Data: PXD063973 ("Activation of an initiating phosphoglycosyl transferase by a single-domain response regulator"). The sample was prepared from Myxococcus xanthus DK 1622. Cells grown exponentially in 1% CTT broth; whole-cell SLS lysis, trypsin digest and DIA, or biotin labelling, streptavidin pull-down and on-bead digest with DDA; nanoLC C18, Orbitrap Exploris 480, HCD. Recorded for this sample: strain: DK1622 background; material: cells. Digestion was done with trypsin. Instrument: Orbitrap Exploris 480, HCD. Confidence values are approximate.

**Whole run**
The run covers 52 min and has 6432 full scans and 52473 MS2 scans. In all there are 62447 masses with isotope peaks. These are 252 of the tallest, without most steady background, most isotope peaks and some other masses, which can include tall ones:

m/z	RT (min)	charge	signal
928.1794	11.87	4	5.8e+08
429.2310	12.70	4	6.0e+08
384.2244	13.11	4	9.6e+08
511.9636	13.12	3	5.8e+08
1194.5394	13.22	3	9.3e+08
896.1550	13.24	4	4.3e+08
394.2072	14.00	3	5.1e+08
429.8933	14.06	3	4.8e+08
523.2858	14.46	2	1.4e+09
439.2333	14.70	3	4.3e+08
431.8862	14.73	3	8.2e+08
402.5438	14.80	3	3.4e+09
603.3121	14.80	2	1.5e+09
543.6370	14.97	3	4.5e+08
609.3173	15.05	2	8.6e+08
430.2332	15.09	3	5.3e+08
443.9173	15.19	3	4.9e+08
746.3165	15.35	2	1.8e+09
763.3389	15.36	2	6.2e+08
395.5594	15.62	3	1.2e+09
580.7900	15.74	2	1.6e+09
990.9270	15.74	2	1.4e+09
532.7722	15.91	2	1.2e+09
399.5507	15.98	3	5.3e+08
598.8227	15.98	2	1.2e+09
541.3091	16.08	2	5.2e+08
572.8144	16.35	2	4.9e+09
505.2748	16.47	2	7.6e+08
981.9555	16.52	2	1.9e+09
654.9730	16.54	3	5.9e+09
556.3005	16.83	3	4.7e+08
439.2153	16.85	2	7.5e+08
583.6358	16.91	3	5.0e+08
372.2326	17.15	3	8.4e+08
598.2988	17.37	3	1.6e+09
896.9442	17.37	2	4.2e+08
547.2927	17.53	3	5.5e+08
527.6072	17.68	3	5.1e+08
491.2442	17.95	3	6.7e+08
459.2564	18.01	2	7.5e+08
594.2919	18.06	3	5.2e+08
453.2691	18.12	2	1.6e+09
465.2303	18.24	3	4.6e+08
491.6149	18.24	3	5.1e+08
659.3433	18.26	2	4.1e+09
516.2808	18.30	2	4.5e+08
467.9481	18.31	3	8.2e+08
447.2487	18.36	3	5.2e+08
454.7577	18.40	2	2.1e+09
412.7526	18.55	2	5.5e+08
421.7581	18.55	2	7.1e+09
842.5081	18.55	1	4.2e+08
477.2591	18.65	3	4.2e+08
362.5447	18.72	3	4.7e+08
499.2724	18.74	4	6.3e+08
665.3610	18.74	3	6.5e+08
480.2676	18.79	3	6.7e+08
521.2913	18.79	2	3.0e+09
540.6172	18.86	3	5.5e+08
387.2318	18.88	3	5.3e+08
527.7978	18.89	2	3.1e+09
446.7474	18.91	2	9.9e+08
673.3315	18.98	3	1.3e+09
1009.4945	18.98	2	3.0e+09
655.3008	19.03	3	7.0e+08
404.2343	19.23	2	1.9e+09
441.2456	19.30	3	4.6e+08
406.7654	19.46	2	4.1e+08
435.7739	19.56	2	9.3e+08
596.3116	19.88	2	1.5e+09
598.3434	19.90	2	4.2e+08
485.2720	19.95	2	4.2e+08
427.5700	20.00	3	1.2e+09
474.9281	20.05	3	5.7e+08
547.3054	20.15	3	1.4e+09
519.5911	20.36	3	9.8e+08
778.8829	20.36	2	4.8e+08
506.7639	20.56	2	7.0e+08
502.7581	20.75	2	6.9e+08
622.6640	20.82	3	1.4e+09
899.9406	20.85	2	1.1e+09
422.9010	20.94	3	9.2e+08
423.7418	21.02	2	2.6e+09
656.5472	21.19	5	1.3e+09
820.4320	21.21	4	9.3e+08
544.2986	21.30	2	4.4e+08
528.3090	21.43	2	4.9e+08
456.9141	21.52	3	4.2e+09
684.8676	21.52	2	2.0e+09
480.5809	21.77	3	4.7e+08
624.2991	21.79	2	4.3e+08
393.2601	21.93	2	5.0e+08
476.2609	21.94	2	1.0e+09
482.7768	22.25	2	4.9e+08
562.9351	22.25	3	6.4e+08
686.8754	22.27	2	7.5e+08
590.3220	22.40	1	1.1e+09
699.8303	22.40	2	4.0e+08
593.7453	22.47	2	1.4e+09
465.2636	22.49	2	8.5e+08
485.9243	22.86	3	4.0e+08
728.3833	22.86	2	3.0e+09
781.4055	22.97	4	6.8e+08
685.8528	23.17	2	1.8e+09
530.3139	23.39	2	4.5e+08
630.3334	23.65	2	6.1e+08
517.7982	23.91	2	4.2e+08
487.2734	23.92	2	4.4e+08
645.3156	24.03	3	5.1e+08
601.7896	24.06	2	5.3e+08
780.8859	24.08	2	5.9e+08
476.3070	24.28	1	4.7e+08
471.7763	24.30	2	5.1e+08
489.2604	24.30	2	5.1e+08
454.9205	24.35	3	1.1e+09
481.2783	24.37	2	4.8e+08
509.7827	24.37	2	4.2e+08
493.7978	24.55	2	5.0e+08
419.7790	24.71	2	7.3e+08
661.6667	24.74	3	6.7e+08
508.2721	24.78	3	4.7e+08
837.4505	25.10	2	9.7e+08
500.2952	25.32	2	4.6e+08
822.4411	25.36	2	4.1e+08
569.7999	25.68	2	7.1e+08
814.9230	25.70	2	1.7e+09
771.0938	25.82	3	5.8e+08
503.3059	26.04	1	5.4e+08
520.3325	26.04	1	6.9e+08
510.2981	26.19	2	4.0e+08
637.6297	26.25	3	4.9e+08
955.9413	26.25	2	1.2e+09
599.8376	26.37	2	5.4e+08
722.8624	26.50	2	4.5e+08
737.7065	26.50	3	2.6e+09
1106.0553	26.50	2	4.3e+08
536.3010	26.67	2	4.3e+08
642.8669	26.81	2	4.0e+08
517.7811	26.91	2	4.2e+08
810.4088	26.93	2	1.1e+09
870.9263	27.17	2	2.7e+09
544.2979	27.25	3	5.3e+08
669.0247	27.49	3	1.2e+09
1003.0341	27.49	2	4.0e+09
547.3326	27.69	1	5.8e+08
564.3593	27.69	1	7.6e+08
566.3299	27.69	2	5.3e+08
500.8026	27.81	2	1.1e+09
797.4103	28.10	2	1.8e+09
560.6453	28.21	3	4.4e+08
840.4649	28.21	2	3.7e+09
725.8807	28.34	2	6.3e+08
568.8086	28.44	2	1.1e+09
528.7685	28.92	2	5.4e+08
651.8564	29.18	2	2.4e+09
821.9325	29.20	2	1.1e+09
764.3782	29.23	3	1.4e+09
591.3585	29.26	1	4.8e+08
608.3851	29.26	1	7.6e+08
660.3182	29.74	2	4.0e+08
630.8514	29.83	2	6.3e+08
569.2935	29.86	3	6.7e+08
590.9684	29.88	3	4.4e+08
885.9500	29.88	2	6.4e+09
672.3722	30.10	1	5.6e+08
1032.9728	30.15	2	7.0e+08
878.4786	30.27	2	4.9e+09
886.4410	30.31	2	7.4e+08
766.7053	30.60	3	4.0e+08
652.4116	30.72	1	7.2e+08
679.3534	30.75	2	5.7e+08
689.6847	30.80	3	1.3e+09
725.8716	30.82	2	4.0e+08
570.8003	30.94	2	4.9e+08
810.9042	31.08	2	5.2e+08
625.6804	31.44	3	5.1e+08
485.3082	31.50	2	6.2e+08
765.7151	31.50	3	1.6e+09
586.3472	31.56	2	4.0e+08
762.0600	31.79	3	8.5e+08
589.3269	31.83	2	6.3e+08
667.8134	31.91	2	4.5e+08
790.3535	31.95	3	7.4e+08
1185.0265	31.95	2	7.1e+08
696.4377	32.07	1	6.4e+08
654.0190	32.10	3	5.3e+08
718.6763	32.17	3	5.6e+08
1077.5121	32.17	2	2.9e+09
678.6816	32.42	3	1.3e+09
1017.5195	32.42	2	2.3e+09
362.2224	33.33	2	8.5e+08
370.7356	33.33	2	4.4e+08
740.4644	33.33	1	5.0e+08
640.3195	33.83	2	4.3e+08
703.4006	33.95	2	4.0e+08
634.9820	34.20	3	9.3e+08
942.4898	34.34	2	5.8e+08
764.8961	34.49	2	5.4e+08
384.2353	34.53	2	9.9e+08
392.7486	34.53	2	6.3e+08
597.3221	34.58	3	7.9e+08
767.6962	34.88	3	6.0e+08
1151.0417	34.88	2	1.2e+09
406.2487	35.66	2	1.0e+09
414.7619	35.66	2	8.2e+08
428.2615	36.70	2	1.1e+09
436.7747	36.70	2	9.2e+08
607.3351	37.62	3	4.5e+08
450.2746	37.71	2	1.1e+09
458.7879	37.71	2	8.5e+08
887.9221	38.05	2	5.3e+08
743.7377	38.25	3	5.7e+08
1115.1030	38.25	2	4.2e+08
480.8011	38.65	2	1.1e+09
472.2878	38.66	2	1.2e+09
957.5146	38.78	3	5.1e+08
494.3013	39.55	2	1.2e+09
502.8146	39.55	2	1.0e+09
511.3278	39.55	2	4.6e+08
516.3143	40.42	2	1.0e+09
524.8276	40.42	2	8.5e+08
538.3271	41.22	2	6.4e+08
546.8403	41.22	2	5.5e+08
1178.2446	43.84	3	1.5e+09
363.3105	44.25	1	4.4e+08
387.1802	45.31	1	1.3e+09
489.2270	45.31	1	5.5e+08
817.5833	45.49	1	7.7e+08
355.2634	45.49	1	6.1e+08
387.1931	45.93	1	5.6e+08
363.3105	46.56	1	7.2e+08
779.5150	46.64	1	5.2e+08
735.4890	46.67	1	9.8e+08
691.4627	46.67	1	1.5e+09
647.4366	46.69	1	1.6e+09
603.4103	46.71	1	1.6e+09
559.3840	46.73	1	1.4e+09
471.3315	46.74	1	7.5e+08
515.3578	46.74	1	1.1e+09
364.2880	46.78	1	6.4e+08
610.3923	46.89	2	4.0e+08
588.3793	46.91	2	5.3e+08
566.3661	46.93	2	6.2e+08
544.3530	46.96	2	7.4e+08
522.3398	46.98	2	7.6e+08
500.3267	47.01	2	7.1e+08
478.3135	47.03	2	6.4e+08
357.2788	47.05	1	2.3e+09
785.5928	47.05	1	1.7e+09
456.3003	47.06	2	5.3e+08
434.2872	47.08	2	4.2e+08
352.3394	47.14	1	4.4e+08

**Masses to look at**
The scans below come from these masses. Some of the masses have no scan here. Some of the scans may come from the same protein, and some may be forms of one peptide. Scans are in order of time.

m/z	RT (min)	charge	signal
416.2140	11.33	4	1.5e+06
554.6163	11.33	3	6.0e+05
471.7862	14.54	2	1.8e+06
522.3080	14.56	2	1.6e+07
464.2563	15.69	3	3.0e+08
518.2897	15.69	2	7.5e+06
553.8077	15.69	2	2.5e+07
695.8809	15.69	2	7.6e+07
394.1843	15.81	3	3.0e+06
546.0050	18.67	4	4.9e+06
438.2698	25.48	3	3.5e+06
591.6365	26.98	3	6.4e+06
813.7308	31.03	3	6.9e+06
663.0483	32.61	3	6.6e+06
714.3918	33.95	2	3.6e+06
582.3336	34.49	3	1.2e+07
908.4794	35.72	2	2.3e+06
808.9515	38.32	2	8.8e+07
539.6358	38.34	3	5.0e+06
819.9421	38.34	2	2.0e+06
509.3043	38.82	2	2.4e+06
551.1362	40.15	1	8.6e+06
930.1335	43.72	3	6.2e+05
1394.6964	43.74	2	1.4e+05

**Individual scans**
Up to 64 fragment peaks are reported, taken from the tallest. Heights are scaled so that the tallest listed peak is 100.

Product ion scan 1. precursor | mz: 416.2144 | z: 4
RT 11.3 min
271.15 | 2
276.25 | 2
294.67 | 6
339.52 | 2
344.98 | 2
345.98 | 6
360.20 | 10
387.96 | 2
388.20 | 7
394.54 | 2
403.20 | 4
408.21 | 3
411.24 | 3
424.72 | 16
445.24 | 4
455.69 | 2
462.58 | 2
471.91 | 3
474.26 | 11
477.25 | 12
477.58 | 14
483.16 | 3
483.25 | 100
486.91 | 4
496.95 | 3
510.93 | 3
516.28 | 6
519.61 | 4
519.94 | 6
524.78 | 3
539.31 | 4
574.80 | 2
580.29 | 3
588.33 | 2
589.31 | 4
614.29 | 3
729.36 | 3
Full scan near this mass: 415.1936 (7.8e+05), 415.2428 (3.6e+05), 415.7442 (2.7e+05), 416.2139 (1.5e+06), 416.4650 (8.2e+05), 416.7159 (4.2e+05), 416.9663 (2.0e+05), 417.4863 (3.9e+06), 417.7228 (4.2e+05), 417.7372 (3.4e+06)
Annotated peaks:
360.20	y5²⁺
424.72	y6²⁺ +E
474.26	y7²⁺ +V
524.78	y8²⁺ +T
589.31	y9²⁺ +E
445.24	y10³⁺ +R
483.25	y11³⁺ +N
516.28	y12³⁺ +V
614.29	b5
411.24	y3-NH3
539.31	y4-NH3
580.29	y9-H2O²⁺
Candidates:
1. DVNRETVEYQRPR 0.99
Protein: Acetyltransferase, GNAT family (MXAN_6182, Q1CZ60)

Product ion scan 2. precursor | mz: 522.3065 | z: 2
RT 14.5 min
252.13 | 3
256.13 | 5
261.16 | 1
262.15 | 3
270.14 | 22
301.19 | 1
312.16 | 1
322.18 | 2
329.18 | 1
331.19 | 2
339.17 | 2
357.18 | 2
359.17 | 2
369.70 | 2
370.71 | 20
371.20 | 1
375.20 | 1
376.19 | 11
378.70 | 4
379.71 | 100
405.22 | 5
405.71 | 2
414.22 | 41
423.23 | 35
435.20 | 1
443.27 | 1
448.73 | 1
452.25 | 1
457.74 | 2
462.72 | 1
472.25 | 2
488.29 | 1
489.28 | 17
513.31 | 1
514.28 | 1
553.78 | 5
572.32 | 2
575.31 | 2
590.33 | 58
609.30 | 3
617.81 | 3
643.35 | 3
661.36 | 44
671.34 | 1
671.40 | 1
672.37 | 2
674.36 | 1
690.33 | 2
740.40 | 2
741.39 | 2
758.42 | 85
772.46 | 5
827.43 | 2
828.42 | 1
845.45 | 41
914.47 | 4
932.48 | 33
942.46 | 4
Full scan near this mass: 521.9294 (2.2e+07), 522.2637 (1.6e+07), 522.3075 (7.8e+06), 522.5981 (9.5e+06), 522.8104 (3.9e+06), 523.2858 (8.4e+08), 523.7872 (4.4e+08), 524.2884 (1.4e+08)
Annotated peaks:
301.19	y3 +GPK
671.40	y6 +ELK
772.46	y7 +T
443.27	y8²⁺ +L
513.31	p-H2O²⁺
Candidates:
1. TGLTELKGPK 0.90
Protein: Uncharacterized protein (MXAN_2433, Q1D9M0)
Looks chimeric with: LSSPATLNSR (2+), giving y2 262.15, y3 376.19, y4 489.28, y5 590.33, y6 661.36, y7 758.42, y8 845.45, y9 932.48

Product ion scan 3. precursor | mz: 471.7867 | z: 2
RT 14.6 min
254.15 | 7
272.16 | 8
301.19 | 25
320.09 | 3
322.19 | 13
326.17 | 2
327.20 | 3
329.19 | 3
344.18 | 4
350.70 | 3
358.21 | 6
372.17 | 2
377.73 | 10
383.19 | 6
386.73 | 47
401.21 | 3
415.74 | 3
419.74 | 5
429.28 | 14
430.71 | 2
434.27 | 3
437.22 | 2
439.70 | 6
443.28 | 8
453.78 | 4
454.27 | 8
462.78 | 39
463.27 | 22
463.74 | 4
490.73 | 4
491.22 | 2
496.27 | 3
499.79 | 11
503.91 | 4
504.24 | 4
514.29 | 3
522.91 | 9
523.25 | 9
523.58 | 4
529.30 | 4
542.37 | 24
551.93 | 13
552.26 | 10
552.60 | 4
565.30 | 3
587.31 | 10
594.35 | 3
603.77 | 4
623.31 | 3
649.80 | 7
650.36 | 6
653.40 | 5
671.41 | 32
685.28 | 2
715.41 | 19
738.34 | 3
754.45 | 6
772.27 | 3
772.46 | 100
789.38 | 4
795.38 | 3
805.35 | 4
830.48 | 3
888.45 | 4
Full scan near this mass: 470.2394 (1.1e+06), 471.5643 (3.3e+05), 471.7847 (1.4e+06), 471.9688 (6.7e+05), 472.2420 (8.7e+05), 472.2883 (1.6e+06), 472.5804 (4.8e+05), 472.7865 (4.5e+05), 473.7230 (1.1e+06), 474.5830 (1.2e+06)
Against scan 2, this peptide measures about 101.04 Da lighter. The two peak together, so the shorter may have broken off the longer in the ion source. The peaks in common include that scan's y3, y6, y7 and y8²⁺.
Annotated peaks:
301.19	y3 +GPK
429.28	y4 +K
542.37	y5 +L
671.41	y6 +E
772.46	y7 +T
386.73	y7²⁺
443.28	y8²⁺ +L
272.16	b3 +GLT
401.21	b4 +E
514.29	b5 +L
653.40	y6-H2O
327.20	y6-H2O²⁺
754.45	y7-H2O
377.73	y7-H2O²⁺
434.27	y8-H2O²⁺
254.15	b3-H2O
383.19	b4-H2O
462.78	p-H2O²⁺
463.27	p-NH3²⁺
Candidates:
1. GLTELKGPK 0.99
Protein: Uncharacterized protein (MXAN_2433, Q1D9M0)

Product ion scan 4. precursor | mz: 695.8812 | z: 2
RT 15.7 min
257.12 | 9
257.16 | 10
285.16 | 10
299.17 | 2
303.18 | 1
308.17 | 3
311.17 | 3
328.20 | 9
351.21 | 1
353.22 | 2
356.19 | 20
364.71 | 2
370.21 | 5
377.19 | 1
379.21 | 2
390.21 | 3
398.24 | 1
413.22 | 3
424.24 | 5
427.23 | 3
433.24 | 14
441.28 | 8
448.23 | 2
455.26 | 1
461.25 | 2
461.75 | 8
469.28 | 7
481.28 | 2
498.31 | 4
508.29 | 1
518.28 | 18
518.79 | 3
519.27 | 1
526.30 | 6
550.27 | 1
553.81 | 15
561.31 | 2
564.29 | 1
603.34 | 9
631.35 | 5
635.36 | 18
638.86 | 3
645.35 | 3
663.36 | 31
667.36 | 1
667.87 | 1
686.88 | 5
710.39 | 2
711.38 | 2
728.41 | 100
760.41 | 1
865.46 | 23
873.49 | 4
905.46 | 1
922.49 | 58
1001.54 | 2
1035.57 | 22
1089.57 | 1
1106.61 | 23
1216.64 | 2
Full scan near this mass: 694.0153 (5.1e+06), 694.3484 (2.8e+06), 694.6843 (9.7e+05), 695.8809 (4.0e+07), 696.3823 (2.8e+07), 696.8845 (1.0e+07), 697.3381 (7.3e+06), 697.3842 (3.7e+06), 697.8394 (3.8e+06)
Annotated peaks:
303.18	y3 +GAR
390.21	y4 +S
461.25	y5 +A
631.35	y7 +IG
728.41	y8 +P
364.71	y8²⁺
865.46	y9 +H
433.24	y9²⁺
922.49	y10 +G
461.75	y10²⁺
1035.57	y11 +L
1106.61	y12 +A
553.81	y12²⁺
603.34	y13²⁺ +V
638.86	y14²⁺ +A
667.36	y15²⁺ +G
285.16	b4
356.19	b5 +A
469.28	b6 +L
526.30	b7 +G
663.36	b8 +H
760.41	b9 +P
873.49	b10 +I
1216.64	b15
710.39	y8-H2O
711.38	y8-NH3
905.46	y10-NH3
508.29	b7-H2O
645.35	b8-H2O
257.16	a4
328.20	a5
441.28	a6
498.31	a7
635.36	a8
686.88	p-H2O²⁺
299.17	internal GAVA
308.17	internal LGH
379.21	internal ALGH
Candidates:
1. GGAVALGHPIGASGAR 0.99
Protein: acetyl-CoA C-acetyltransferase (MXAN_3791, Q1D5V0)

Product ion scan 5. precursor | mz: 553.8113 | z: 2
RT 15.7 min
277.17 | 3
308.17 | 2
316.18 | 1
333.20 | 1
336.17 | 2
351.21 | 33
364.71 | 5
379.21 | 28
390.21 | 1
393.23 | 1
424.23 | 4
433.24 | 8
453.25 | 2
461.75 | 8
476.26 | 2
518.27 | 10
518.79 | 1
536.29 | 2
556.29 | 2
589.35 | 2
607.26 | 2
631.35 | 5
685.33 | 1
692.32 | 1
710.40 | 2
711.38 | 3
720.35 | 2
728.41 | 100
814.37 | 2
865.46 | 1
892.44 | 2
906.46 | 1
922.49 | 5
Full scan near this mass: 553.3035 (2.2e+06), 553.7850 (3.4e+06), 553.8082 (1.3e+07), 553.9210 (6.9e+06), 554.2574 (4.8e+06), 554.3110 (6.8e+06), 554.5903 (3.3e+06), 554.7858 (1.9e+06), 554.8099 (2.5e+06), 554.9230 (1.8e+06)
Against scan 4, the neutral mass is about 284.14 Da lighter. The two peak together, so the shorter may have broken off the longer in the ion source. Shared peaks include that scan's y4, y7, y8, y8²⁺, y9, y9²⁺, y10 and y10²⁺. Shifted by that mass: scan 4's b8 to 379.21 (b4 here), b9 to 476.26 (b5 here), b10 to 589.35 (b6 here).
Annotated peaks:
390.21	y4
518.27	y6 +GA
631.35	y7 +I
316.18	y7²⁺
728.41	y8 +P
364.71	y8²⁺
865.46	y9 +H
433.24	y9²⁺
922.49	y10 +G
461.75	y10²⁺
379.21	b4
476.26	b5 +P
589.35	b6 +I
710.40	y8-H2O
711.38	y8-NH3
424.23	y9-H2O²⁺
351.21	a4
308.17	internal LGH
Candidates:
1. ALGHPIGASGAR 0.90
Protein: acetyl-CoA C-acetyltransferase (MXAN_3791, Q1D5V0)

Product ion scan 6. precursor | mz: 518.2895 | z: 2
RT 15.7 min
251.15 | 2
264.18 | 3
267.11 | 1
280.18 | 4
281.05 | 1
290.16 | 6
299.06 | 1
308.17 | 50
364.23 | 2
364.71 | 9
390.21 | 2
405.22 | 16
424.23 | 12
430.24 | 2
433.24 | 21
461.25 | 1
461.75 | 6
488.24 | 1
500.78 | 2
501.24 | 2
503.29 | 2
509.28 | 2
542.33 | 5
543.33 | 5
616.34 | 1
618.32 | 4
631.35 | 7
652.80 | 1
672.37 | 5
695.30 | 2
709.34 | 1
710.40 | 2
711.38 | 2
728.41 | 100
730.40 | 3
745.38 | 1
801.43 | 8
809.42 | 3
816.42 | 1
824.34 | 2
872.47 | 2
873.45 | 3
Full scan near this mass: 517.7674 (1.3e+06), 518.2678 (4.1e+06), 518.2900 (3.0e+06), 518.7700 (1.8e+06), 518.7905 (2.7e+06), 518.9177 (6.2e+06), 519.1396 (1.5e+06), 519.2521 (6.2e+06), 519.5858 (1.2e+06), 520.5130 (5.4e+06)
Against scan 5, this peptide measures about 71.04 Da lighter. The two peak together, so the shorter may have broken off the longer in the ion source. Shared peaks include that scan's y4, y7, y8, y8²⁺, y9²⁺ and y10²⁺. Moved by the same mass: scan 5's b4 to 308.17 (b3 here).
Annotated peaks:
390.21	y4
461.25	y5 +A
631.35	y7 +IG
728.41	y8 +P
364.71	y8²⁺
433.24	y9²⁺ +H
461.75	y10²⁺ +G
308.17	b3 +LGH
501.24	y6-NH3
710.40	y8-H2O
711.38	y8-NH3
424.23	y9-H2O²⁺
290.16	b3-H2O
280.18	a3
509.28	p-H2O²⁺
Candidates:
1. LGHPIGASGAR 0.99
Protein: acetyl-CoA C-acetyltransferase (MXAN_3791, Q1D5V0)

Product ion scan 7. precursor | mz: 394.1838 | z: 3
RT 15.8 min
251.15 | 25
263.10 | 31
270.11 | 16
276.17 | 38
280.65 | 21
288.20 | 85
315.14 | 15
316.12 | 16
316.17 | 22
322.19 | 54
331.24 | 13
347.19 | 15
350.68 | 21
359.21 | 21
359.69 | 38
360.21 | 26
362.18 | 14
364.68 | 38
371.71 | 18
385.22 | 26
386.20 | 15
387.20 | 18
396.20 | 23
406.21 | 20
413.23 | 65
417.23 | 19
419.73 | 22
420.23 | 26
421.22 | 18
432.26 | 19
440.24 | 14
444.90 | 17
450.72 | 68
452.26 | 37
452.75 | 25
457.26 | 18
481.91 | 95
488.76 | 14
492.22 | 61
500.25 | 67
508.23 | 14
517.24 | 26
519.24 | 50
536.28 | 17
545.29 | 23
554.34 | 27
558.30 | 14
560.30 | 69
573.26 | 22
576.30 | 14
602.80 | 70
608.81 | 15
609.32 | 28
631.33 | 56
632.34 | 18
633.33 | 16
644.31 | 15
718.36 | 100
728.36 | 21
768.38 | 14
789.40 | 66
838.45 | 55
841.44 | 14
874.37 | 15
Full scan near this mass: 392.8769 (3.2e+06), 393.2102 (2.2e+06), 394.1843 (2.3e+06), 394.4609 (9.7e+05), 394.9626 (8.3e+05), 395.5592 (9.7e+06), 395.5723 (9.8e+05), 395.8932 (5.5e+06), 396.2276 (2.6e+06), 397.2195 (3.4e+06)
Annotated peaks:
276.17	y2 +TR
413.23	y3 +H
560.30	y4 +F
280.65	y4²⁺
631.33	y5 +A
316.17	y5²⁺
718.36	y6 +S
359.69	y6²⁺
789.40	y7 +A
517.24	y9²⁺ +DE
263.10	b2 +FD
396.20	y3-NH3
350.68	y6-H2O²⁺
386.20	y7-H2O²⁺
450.72	y8-H2O²⁺
508.23	y9-H2O²⁺
Candidates:
1. FDEASAFHTR 0.99
Protein: diguanylate cyclase (MXAN_2643, Q1D911)

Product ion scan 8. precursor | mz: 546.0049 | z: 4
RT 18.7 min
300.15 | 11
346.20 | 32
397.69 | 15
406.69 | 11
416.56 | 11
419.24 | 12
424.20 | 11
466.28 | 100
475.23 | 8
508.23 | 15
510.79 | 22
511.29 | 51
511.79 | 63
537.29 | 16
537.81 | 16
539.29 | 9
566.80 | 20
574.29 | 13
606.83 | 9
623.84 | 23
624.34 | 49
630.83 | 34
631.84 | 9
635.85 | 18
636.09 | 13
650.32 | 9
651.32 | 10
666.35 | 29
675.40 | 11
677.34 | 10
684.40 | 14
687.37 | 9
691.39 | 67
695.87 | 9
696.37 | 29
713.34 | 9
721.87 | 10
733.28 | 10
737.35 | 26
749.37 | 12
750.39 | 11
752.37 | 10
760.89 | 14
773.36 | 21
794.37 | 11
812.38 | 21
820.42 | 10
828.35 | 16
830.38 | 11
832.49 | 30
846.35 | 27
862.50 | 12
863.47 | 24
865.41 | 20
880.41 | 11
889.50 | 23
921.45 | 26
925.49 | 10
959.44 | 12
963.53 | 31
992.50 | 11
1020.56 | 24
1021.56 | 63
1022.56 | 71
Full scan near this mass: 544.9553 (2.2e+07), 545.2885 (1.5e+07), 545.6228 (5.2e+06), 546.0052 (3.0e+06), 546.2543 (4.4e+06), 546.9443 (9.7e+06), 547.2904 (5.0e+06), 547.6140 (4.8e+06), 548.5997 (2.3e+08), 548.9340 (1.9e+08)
Annotated peaks:
419.24	y3 +PFR
684.40	y5 +HK
566.80	y9²⁺
630.83	y11²⁺ +GA
666.35	y12²⁺ +A
Candidates:
1. SDMESATQAGADGYIHKPFR 0.90
Protein: Response regulator (MXAN_5656, Q1D0M9)

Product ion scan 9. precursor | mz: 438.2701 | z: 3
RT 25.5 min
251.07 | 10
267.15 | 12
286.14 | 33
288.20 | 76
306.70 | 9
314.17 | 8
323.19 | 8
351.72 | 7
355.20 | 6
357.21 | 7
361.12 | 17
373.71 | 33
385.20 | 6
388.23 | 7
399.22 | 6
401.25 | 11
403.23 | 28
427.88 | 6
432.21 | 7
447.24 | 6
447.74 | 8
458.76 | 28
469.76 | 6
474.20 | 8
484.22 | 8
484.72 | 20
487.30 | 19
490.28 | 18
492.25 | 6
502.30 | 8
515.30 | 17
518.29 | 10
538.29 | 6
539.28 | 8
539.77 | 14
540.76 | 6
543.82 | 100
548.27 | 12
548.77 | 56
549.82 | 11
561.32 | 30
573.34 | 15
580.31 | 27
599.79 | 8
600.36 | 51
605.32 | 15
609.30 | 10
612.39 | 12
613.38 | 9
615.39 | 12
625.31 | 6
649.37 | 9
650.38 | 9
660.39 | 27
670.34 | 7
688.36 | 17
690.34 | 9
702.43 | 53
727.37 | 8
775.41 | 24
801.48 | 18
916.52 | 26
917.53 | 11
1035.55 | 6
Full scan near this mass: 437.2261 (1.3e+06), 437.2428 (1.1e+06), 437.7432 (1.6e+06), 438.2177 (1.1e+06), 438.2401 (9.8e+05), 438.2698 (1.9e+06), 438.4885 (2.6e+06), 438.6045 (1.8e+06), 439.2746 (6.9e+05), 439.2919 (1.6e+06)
Annotated peaks:
388.23	y3 +NVR
487.30	y4 +V
615.39	y5 +K
702.43	y6 +S
351.72	y6²⁺
401.25	y7²⁺ +V
916.52	y8 +D
458.76	y8²⁺
515.30	y9²⁺ +L
543.82	y10²⁺ +G
600.36	y11²⁺ +L
286.14	internal GLD
Candidates:
1. LLGLDVSKVNVR 0.99
Protein: acetyl-CoA C-acetyltransferase (MXAN_3791, Q1D5V0)

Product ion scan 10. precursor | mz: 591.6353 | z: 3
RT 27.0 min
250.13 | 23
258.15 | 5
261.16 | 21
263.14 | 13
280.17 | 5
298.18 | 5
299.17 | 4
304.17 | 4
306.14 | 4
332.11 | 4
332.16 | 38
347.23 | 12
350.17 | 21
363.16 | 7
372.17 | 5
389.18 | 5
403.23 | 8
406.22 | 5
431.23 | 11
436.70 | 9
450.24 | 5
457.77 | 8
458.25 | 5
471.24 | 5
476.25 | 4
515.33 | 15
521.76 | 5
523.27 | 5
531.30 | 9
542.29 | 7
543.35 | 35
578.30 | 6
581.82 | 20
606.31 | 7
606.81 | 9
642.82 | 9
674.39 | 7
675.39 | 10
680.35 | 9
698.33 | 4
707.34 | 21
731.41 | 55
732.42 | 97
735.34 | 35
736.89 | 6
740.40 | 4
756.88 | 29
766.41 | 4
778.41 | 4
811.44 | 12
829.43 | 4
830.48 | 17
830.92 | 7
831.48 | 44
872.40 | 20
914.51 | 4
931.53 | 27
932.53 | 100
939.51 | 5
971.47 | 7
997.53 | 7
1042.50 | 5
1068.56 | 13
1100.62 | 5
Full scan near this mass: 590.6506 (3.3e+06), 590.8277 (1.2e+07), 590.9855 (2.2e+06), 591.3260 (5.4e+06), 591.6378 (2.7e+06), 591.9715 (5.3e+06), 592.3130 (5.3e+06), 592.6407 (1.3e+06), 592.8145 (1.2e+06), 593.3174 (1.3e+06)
Annotated peaks:
523.27	y4
735.34	y6 +PD
872.40	y7 +H
436.70	y7²⁺
971.47	y8 +V
1042.50	y9 +A
521.76	y9²⁺
578.30	y10²⁺ +L
642.82	y11²⁺ +E
756.88	y13²⁺ +VE
261.16	b2 +LF
Candidates:
1. LFVEELAVHPDYQGR 0.99
Protein: Acetyltransferase, GNAT family (MXAN_6182, Q1CZ60)

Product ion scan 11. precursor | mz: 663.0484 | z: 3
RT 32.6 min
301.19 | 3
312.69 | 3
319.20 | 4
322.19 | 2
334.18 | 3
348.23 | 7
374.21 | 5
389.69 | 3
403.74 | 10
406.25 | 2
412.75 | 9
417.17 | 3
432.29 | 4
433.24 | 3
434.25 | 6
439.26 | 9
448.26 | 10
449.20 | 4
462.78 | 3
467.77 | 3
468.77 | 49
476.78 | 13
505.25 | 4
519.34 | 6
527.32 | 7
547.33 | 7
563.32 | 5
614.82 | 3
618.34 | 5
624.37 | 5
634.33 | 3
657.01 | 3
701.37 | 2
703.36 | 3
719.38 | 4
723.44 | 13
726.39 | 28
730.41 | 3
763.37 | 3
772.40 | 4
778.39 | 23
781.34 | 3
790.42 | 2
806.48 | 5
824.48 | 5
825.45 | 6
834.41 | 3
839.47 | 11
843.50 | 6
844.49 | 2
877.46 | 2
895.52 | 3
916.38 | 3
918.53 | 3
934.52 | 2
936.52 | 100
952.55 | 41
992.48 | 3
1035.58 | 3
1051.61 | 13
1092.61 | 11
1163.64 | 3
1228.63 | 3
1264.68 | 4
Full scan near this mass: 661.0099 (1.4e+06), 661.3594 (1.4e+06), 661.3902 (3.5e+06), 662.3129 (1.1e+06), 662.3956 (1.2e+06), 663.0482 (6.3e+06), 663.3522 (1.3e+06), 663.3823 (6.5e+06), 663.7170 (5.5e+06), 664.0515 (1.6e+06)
Annotated peaks:
319.20	y3 +TAK
432.29	y4 +L
563.32	y5 +M
726.39	y6 +Y
839.47	y7 +L
936.52	y8 +P
468.77	y8²⁺
1035.58	y9 +V
1092.61	y10 +G
1163.64	y11 +A
1264.68	y12 +T
527.32	b5
624.37	b6 +P
312.69	b6²⁺
723.44	b7 +V
824.48	b8 +T
412.75	b8²⁺
895.52	b9 +A
448.26	b9²⁺
952.55	b10 +G
476.78	b10²⁺
1051.61	b11 +V
301.19	y3-H2O
806.48	b8-H2O
403.74	b8-H2O²⁺
439.26	b9-H2O²⁺
467.77	b10-H2O²⁺
374.21	internal PLY
505.25	internal PLYM
719.38	internal PLYMLT
Candidates:
1. ILKGDPVTAGVPLYMLTAK 0.99
Protein: Response regulator (MXAN_5656, Q1D0M9)
Looks chimeric with: LGYDVPPFDFR (2+), giving y2 322.19, b3 334.18, b4 449.20, y6 778.39, y7 877.46, y8 992.48

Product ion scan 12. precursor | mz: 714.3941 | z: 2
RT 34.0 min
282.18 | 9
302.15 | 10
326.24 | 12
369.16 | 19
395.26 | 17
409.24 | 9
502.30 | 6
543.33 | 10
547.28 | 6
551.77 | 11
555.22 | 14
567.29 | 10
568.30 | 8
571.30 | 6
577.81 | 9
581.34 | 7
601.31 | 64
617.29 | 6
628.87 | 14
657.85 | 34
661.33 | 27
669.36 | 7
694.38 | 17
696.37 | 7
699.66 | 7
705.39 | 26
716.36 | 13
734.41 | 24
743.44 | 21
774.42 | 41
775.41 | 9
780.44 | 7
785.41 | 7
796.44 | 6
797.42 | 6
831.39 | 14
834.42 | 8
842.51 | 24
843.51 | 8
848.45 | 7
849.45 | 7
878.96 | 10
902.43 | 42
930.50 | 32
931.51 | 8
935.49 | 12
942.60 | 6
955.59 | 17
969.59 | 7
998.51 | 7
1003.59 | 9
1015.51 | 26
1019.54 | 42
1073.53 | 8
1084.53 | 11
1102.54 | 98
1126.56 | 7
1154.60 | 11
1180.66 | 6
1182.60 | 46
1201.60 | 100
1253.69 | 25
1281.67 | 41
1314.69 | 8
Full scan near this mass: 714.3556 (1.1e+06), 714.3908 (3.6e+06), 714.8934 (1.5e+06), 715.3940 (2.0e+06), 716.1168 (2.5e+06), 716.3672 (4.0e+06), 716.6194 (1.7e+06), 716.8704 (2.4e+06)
Annotated peaks: -
Candidates: unknown
Part of the spectrum fits: GNPGFLVSIPASLR (2+), giving y5 543.33, y7 743.44, y8 842.51, y9 955.59, b13 1253.69

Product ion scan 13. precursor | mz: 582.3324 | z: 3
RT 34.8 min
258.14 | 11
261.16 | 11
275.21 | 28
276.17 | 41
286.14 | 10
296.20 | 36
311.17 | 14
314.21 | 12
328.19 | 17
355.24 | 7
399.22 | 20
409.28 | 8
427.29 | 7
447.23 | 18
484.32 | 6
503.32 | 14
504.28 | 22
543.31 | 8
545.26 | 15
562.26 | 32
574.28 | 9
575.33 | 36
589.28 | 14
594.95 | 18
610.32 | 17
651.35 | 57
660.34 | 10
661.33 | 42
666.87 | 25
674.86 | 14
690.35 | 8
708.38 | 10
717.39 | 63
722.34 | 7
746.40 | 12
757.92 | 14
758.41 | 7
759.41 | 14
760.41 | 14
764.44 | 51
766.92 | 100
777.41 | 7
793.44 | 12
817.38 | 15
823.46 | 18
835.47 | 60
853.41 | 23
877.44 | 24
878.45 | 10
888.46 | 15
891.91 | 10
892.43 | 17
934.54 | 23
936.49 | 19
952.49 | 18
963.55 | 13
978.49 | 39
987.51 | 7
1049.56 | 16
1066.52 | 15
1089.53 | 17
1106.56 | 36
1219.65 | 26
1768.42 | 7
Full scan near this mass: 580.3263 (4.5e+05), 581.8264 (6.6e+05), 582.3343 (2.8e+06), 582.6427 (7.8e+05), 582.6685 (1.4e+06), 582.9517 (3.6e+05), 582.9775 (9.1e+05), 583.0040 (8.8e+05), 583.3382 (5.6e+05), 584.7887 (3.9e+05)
Annotated peaks:
275.21	y2 +KK
503.32	y4 +LD
746.40	y6 +QD
877.44	y7 +M
978.49	y8 +T
1106.56	y9 +Q
1219.65	y10 +L
610.32	y10²⁺
666.87	y11²⁺ +L
717.39	y12²⁺ +T
766.92	y13²⁺ +V
823.46	y14²⁺ +L
1089.53	y9-NH3
545.26	y9-NH3²⁺
708.38	y12-H2O²⁺
757.92	y13-H2O²⁺
758.41	y13-NH3²⁺
296.20	internal LVT-H2O
314.21	internal LVT
427.29	internal LVTL
Candidates:
1. VLVTLLQTMQDLDKK 0.99
Protein: acetyl-CoA C-acetyltransferase (MXAN_3791, Q1D5V0)
Looks chimeric with: FDVQVAVVGAVVDASNR (3+), giving y4 447.23, y5 562.26, y6 661.33, b7 759.41

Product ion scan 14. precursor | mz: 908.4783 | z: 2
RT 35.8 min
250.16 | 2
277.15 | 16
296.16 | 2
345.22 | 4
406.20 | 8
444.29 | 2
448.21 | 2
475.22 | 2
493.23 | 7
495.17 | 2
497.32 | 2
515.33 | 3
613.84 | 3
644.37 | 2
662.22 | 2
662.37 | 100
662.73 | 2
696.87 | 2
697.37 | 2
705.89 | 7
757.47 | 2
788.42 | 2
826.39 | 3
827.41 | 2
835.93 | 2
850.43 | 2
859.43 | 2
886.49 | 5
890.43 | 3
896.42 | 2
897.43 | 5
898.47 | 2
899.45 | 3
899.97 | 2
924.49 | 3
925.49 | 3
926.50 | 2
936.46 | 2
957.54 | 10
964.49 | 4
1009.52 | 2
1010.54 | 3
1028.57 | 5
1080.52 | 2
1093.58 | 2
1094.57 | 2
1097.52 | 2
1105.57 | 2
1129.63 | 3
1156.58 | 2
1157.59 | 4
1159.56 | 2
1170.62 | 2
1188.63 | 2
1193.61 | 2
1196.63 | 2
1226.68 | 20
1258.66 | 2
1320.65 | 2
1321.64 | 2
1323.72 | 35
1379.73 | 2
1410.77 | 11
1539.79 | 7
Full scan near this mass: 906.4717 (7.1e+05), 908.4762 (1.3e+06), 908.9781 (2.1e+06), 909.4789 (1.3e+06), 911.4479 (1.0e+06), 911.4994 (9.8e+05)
Annotated peaks:
345.22	y3 +LGR
444.29	y4 +V
515.33	y5 +A
644.37	y6 +E
886.49	y8 +EL
957.54	y9 +A
1028.57	y10 +A
1129.63	y11 +T
1226.68	y12 +P
613.84	y12²⁺
1323.72	y13 +P
662.37	y13²⁺
1410.77	y14 +S
705.89	y14²⁺
1539.79	y15 +E
277.15	b2 +YL
406.20	b3 +E
493.23	b4 +S
859.43	b8
696.87	y14-H2O²⁺
697.37	y14-NH3²⁺
475.22	b4-H2O
899.97	p-NH3²⁺
296.16	internal PPT
Candidates:
1. YLESPPTAAELEAVLGR 0.99
Protein: Arsenate reductase (MXAN_3126, Q1D7P4)

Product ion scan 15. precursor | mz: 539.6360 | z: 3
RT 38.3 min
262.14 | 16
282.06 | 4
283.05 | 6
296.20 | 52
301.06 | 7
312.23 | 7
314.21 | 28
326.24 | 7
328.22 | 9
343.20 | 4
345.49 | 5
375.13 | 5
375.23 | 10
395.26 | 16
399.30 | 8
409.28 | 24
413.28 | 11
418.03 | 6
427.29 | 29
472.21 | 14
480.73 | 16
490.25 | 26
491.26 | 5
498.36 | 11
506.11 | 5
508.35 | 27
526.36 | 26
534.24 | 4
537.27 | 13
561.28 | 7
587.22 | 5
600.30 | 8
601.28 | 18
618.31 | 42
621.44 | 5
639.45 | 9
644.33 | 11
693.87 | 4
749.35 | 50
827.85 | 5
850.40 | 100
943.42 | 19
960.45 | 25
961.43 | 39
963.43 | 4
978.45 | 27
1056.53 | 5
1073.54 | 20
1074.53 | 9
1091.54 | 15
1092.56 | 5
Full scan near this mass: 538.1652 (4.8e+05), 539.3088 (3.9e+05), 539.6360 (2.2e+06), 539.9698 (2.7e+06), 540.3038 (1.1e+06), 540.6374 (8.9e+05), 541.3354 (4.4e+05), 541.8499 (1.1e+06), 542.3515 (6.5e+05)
Compared with scan 13, this peptide measures about 128.09 Da lighter. Shifted by that mass: that scan's y4 to 375.23 (y3 here), y6 to 618.31 (y5 here), y7 to 749.35 (y6 here), y8 to 850.40 (y7 here), y9 to 978.45 (y8 here).
Annotated peaks:
262.14	y2 +DK
375.23	y3 +L
490.25	y4 +D
618.31	y5 +Q
749.35	y6 +M
850.40	y7 +T
978.45	y8 +Q
1091.54	y9 +L
312.23	b3 +VLV
413.28	b4 +T
526.36	b5 +L
639.45	b6 +L
600.30	y5-H2O
601.28	y5-NH3
960.45	y8-H2O
961.43	y8-NH3
480.73	y8-H2O²⁺
1073.54	y9-H2O
537.27	y9-H2O²⁺
644.33	y11-H2O²⁺
693.87	y12-H2O²⁺
395.26	b4-H2O
508.35	b5-H2O
621.44	b6-H2O
498.36	a5
296.20	internal LVT-H2O
314.21	internal LVT
328.22	internal TLL
375.13	internal MQD
427.29	internal LVTL
Candidates:
1. VLVTLLQTMQDLDK 0.99
Protein: acetyl-CoA C-acetyltransferase (MXAN_3791, Q1D5V0)

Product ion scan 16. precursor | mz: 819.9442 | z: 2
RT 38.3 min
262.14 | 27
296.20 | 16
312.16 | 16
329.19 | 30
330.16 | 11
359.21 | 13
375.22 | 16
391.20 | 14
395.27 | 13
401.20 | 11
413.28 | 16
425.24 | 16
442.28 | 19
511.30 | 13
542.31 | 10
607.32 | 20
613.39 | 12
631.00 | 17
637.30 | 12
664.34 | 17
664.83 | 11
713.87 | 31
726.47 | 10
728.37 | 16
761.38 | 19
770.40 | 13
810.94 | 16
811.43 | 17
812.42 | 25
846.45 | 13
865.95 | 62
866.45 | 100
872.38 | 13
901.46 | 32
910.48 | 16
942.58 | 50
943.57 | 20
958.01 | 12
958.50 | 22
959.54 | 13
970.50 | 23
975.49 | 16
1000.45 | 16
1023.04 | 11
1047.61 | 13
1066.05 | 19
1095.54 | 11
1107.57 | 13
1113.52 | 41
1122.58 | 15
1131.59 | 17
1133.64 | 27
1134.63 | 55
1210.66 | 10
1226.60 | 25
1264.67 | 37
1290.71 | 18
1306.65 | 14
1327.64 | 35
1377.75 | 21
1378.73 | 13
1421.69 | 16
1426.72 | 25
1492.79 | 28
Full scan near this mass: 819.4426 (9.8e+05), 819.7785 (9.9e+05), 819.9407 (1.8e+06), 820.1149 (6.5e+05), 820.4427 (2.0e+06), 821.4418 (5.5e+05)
Compared with scan 15, this peptide measures about 21.99 Da heavier. The peaks in common include that scan's b4, y2 and y3. Shifted by that mass: that scan's y7 to 872.38, y8 to 1000.45, y9 to 1113.52.
Annotated peaks:
262.14	y2 +DK
375.22	y3 +L
872.38	y7
1000.45	y8 +Q
1113.52	y9 +L
1226.60	y10 +L
1327.64	y11 +T
664.34	y11²⁺
1426.72	y12 +V
713.87	y12²⁺
770.40	y13²⁺ +L
413.28	b4
1264.67	b11
1377.75	b12 +L
1492.79	b13 +D
395.27	b4-H2O
810.94	p-H2O²⁺
811.43	p-NH3²⁺
Candidates:
1. VLVTLLQTMQDLDK, carrying a sodium ion in place of a proton (+21.982 Da) at an undetermined site 0.90
Protein: acetyl-CoA C-acetyltransferase (MXAN_3791, Q1D5V0)

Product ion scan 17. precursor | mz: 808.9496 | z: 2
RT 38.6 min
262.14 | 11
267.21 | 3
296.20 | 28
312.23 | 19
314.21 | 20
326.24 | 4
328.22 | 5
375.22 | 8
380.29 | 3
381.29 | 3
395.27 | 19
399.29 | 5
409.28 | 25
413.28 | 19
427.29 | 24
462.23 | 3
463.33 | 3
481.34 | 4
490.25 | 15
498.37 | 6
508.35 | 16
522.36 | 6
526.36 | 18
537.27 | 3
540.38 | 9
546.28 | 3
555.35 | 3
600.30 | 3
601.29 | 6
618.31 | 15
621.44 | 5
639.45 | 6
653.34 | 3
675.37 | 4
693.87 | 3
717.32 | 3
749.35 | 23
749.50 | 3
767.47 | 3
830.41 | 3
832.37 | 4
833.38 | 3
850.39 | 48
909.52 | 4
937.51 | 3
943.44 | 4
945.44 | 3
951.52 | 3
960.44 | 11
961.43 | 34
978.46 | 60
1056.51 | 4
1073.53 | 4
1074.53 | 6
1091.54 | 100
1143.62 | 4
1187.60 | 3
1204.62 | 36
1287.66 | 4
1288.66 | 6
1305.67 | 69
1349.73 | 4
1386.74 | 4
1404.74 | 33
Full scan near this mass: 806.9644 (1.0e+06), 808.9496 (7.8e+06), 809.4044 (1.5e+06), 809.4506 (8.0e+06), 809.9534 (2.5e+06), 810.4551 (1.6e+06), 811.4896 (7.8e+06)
The same neutral mass as scan 15, in a different charge state and at about the same time. The peaks in common include that scan's y2, y3, y4, y5, y6, y7, y8 and y9.
Annotated peaks:
262.14	y2 +DK
375.22	y3 +L
490.25	y4 +D
618.31	y5 +Q
749.35	y6 +M
850.39	y7 +T
978.46	y8 +Q
1091.54	y9 +L
546.28	y9²⁺
1204.62	y10 +L
1305.67	y11 +T
653.34	y11²⁺
1404.74	y12 +V
312.23	b3 +VLV
413.28	b4 +T
526.36	b5 +L
639.45	b6 +L
600.30	y5-H2O
601.29	y5-NH3
833.38	y7-NH3
960.44	y8-H2O
961.43	y8-NH3
1073.53	y9-H2O
537.27	y9-H2O²⁺
1187.60	y10-NH3
1287.66	y11-H2O
1288.66	y11-NH3
1386.74	y12-H2O
693.87	y12-H2O²⁺
395.27	b4-H2O
508.35	b5-H2O
621.44	b6-H2O
296.20	internal LVT-H2O
314.21	internal LVT
328.22	internal TLL
427.29	internal LVTL
1074.53	y9-H2O M+1
Candidates:
1. VLVTLLQTMQDLDK 0.99
Protein: acetyl-CoA C-acetyltransferase (MXAN_3791, Q1D5V0)

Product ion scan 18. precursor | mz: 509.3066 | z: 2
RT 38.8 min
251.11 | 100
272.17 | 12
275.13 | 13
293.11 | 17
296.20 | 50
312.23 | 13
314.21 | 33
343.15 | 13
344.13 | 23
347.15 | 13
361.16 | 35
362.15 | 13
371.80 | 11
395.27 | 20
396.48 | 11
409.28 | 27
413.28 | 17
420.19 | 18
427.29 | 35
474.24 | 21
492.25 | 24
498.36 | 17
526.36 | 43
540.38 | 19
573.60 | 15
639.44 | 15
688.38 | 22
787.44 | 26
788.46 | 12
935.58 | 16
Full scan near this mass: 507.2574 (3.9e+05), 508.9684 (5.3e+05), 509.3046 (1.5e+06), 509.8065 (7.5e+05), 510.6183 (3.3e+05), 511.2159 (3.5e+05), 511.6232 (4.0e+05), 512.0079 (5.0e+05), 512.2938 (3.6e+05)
Compared with scan 17, this peptide measures about 599.29 Da lighter. Recurring here: that scan's b3, b4, b5 and b6. Shifted by that mass: that scan's y7 to 251.11 (y2 here), y9 to 492.25 (y4 here).
Annotated peaks:
251.11	y2 +TM
492.25	y4 +LQ
312.23	b3 +VLV
413.28	b4 +T
526.36	b5 +L
639.44	b6 +L
361.16	y3-H2O
474.24	y4-H2O
787.44	y7-H2O
395.27	b4-H2O
498.36	a5
296.20	internal LVT-H2O
314.21	internal LVT
427.29	internal LVTL
Candidates:
1. VLVTLLQTM 0.99
Protein: acetyl-CoA C-acetyltransferase (MXAN_3791, Q1D5V0)

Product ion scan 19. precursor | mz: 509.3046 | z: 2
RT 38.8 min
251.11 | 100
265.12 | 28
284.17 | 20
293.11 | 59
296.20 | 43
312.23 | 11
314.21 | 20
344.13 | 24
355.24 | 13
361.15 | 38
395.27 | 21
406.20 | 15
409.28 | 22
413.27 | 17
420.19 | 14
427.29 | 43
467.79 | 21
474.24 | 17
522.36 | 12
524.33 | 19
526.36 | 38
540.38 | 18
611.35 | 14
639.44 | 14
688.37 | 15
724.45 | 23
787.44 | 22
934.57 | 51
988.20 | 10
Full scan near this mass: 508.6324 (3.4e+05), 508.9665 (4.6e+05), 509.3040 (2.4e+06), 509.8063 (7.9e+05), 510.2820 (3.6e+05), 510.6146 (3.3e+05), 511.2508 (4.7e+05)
Same precursor as scan 18 and at about the same time. The peaks in common include that scan's b3, b4, b5, b6 and y2.
Annotated peaks:
251.11	y2 +TM
312.23	b3 +VLV
413.27	b4 +T
526.36	b5 +L
639.44	b6 +L
361.15	y3-H2O
474.24	y4-H2O
688.37	y6-H2O
787.44	y7-H2O
395.27	b4-H2O
296.20	internal LVT-H2O
314.21	internal LVT
355.24	internal LLQ
427.29	internal LVTL
Candidates:
1. VLVTLLQTM 0.99
Protein: acetyl-CoA C-acetyltransferase (MXAN_3791, Q1D5V0)

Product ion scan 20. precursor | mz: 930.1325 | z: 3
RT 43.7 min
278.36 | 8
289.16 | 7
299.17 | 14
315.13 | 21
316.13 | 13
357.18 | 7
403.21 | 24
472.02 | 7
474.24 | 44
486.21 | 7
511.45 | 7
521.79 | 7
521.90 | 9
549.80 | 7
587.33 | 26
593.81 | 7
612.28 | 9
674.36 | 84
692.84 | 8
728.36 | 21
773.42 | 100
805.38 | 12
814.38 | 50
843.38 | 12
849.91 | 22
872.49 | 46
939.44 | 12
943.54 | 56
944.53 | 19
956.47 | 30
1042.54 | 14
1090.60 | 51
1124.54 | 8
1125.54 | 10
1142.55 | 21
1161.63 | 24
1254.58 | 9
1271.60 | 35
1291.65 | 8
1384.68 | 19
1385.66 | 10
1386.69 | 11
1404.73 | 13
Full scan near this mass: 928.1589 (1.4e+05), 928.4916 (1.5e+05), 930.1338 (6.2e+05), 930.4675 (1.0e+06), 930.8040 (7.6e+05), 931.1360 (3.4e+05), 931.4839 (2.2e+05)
Annotated peaks:
289.16	y2 +NR
403.21	y3 +N
474.24	y4 +A
587.33	y5 +I
674.36	y6 +S
773.42	y7 +V
872.49	y8 +V
943.54	y9 +A
1090.60	y10 +F
1161.63	y11 +A
1404.73	y13 +NE
299.17	b3 +QGI
728.36	b8
843.38	b9 +D
956.47	b10 +L
1142.55	b11 +W
1271.60	b12 +E
1384.68	b13 +I
939.44	b10-NH3
1124.54	b11-H2O
1254.58	b12-NH3
316.13	internal WE
357.18	internal EIN
1125.54	b11-H2O M+1
Candidates:
1. QGISAGDVDLWEINEAFAVVSIANNR 0.99
Protein: acetyl-CoA C-acetyltransferase (MXAN_3791, Q1D5V0)

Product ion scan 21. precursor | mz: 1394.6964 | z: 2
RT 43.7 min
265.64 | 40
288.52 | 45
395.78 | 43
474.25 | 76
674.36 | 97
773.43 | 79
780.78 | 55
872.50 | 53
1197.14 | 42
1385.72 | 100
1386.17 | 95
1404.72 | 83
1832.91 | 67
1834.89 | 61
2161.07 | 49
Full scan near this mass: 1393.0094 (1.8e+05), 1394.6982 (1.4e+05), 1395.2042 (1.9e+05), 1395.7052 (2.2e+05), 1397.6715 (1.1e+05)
The same neutral mass as scan 20, in a different charge state and at about the same time. Shared peaks include scan 20's y4, y6, y7, y8 and y13.
Annotated peaks:
474.25	y4
674.36	y6 +SI
773.43	y7 +V
872.50	y8 +V
1404.72	y13
1832.91	y16 +WEI
1386.17	p-NH3²⁺
Candidates:
1. QGISAGDVDLWEINEAFAVVSIANNR 0.60
Protein: acetyl-CoA C-acetyltransferase (MXAN_3791, Q1D5V0), if the peptide is right

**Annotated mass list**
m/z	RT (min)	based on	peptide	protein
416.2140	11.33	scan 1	DVNRETVEYQRPR	Acetyltransferase, GNAT family (Q1CZ60)
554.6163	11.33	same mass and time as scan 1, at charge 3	DVNRETVEYQRPR	Acetyltransferase, GNAT family (Q1CZ60)
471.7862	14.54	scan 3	GLTELKGPK	Uncharacterized protein (Q1D9M0)
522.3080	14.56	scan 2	TGLTELKGPK	Uncharacterized protein (Q1D9M0)
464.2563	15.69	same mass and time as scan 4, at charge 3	GGAVALGHPIGASGAR	acetyl-CoA C-acetyltransferase (Q1D5V0)
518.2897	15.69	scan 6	LGHPIGASGAR	acetyl-CoA C-acetyltransferase (Q1D5V0)
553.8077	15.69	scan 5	ALGHPIGASGAR	acetyl-CoA C-acetyltransferase (Q1D5V0)
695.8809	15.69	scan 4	GGAVALGHPIGASGAR	acetyl-CoA C-acetyltransferase (Q1D5V0)
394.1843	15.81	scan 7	FDEASAFHTR	diguanylate cyclase (Q1D911)
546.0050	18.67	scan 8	SDMESATQAGADGYIHKPFR	Response regulator (Q1D0M9)
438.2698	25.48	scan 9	LLGLDVSKVNVR	acetyl-CoA C-acetyltransferase (Q1D5V0)
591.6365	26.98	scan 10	LFVEELAVHPDYQGR	Acetyltransferase, GNAT family (Q1CZ60)
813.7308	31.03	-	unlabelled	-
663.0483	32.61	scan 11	ILKGDPVTAGVPLYMLTAK	Response regulator (Q1D0M9)
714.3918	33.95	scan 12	unlabelled	-
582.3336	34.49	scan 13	VLVTLLQTMQDLDKK	acetyl-CoA C-acetyltransferase (Q1D5V0)
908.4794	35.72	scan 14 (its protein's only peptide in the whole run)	YLESPPTAAELEAVLGR	Arsenate reductase (Q1D7P4) (rests on one peptide)
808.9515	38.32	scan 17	VLVTLLQTMQDLDK	acetyl-CoA C-acetyltransferase (Q1D5V0)
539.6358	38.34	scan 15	VLVTLLQTMQDLDK	acetyl-CoA C-acetyltransferase (Q1D5V0)
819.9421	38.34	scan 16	VLVTLLQTMQDLDK with a sodium ion in place of a proton (+21.982 Da); the site is not settled	acetyl-CoA C-acetyltransferase (Q1D5V0)
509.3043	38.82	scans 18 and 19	VLVTLLQTM	acetyl-CoA C-acetyltransferase (Q1D5V0)
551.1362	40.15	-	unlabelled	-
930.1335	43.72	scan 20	QGISAGDVDLWEINEAFAVVSIANNR	acetyl-CoA C-acetyltransferase (Q1D5V0)
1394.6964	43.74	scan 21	QGISAGDVDLWEINEAFAVVSIANNR (uncertain)	acetyl-CoA C-acetyltransferase (Q1D5V0), if the peptide is right

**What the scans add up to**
- Scans 1 and 10: 2 peptides of Acetyltransferase, GNAT family (MXAN_6182, Q1CZ60). These scans cover residues 38-50 and 105-119 of its 227 residues.
- Scans 2 and 3: 2 peptides of Uncharacterized protein (MXAN_2433, Q1D9M0). These scans cover residues 52-61 of its 100 residues.
- Scans 4, 5, 6, 9, 13, 15, 16, 17, 18, 19 and 20: 8 peptides of acetyl-CoA C-acetyltransferase (MXAN_3791, Q1D5V0). These scans cover residues 305-373 of its 393 residues. Scan 21 may belong here too.
- Scans 8 and 11: 2 peptides of Response regulator (MXAN_5656, Q1D0M9). These scans cover residues 73-91 and 95-114 of its 133 residues.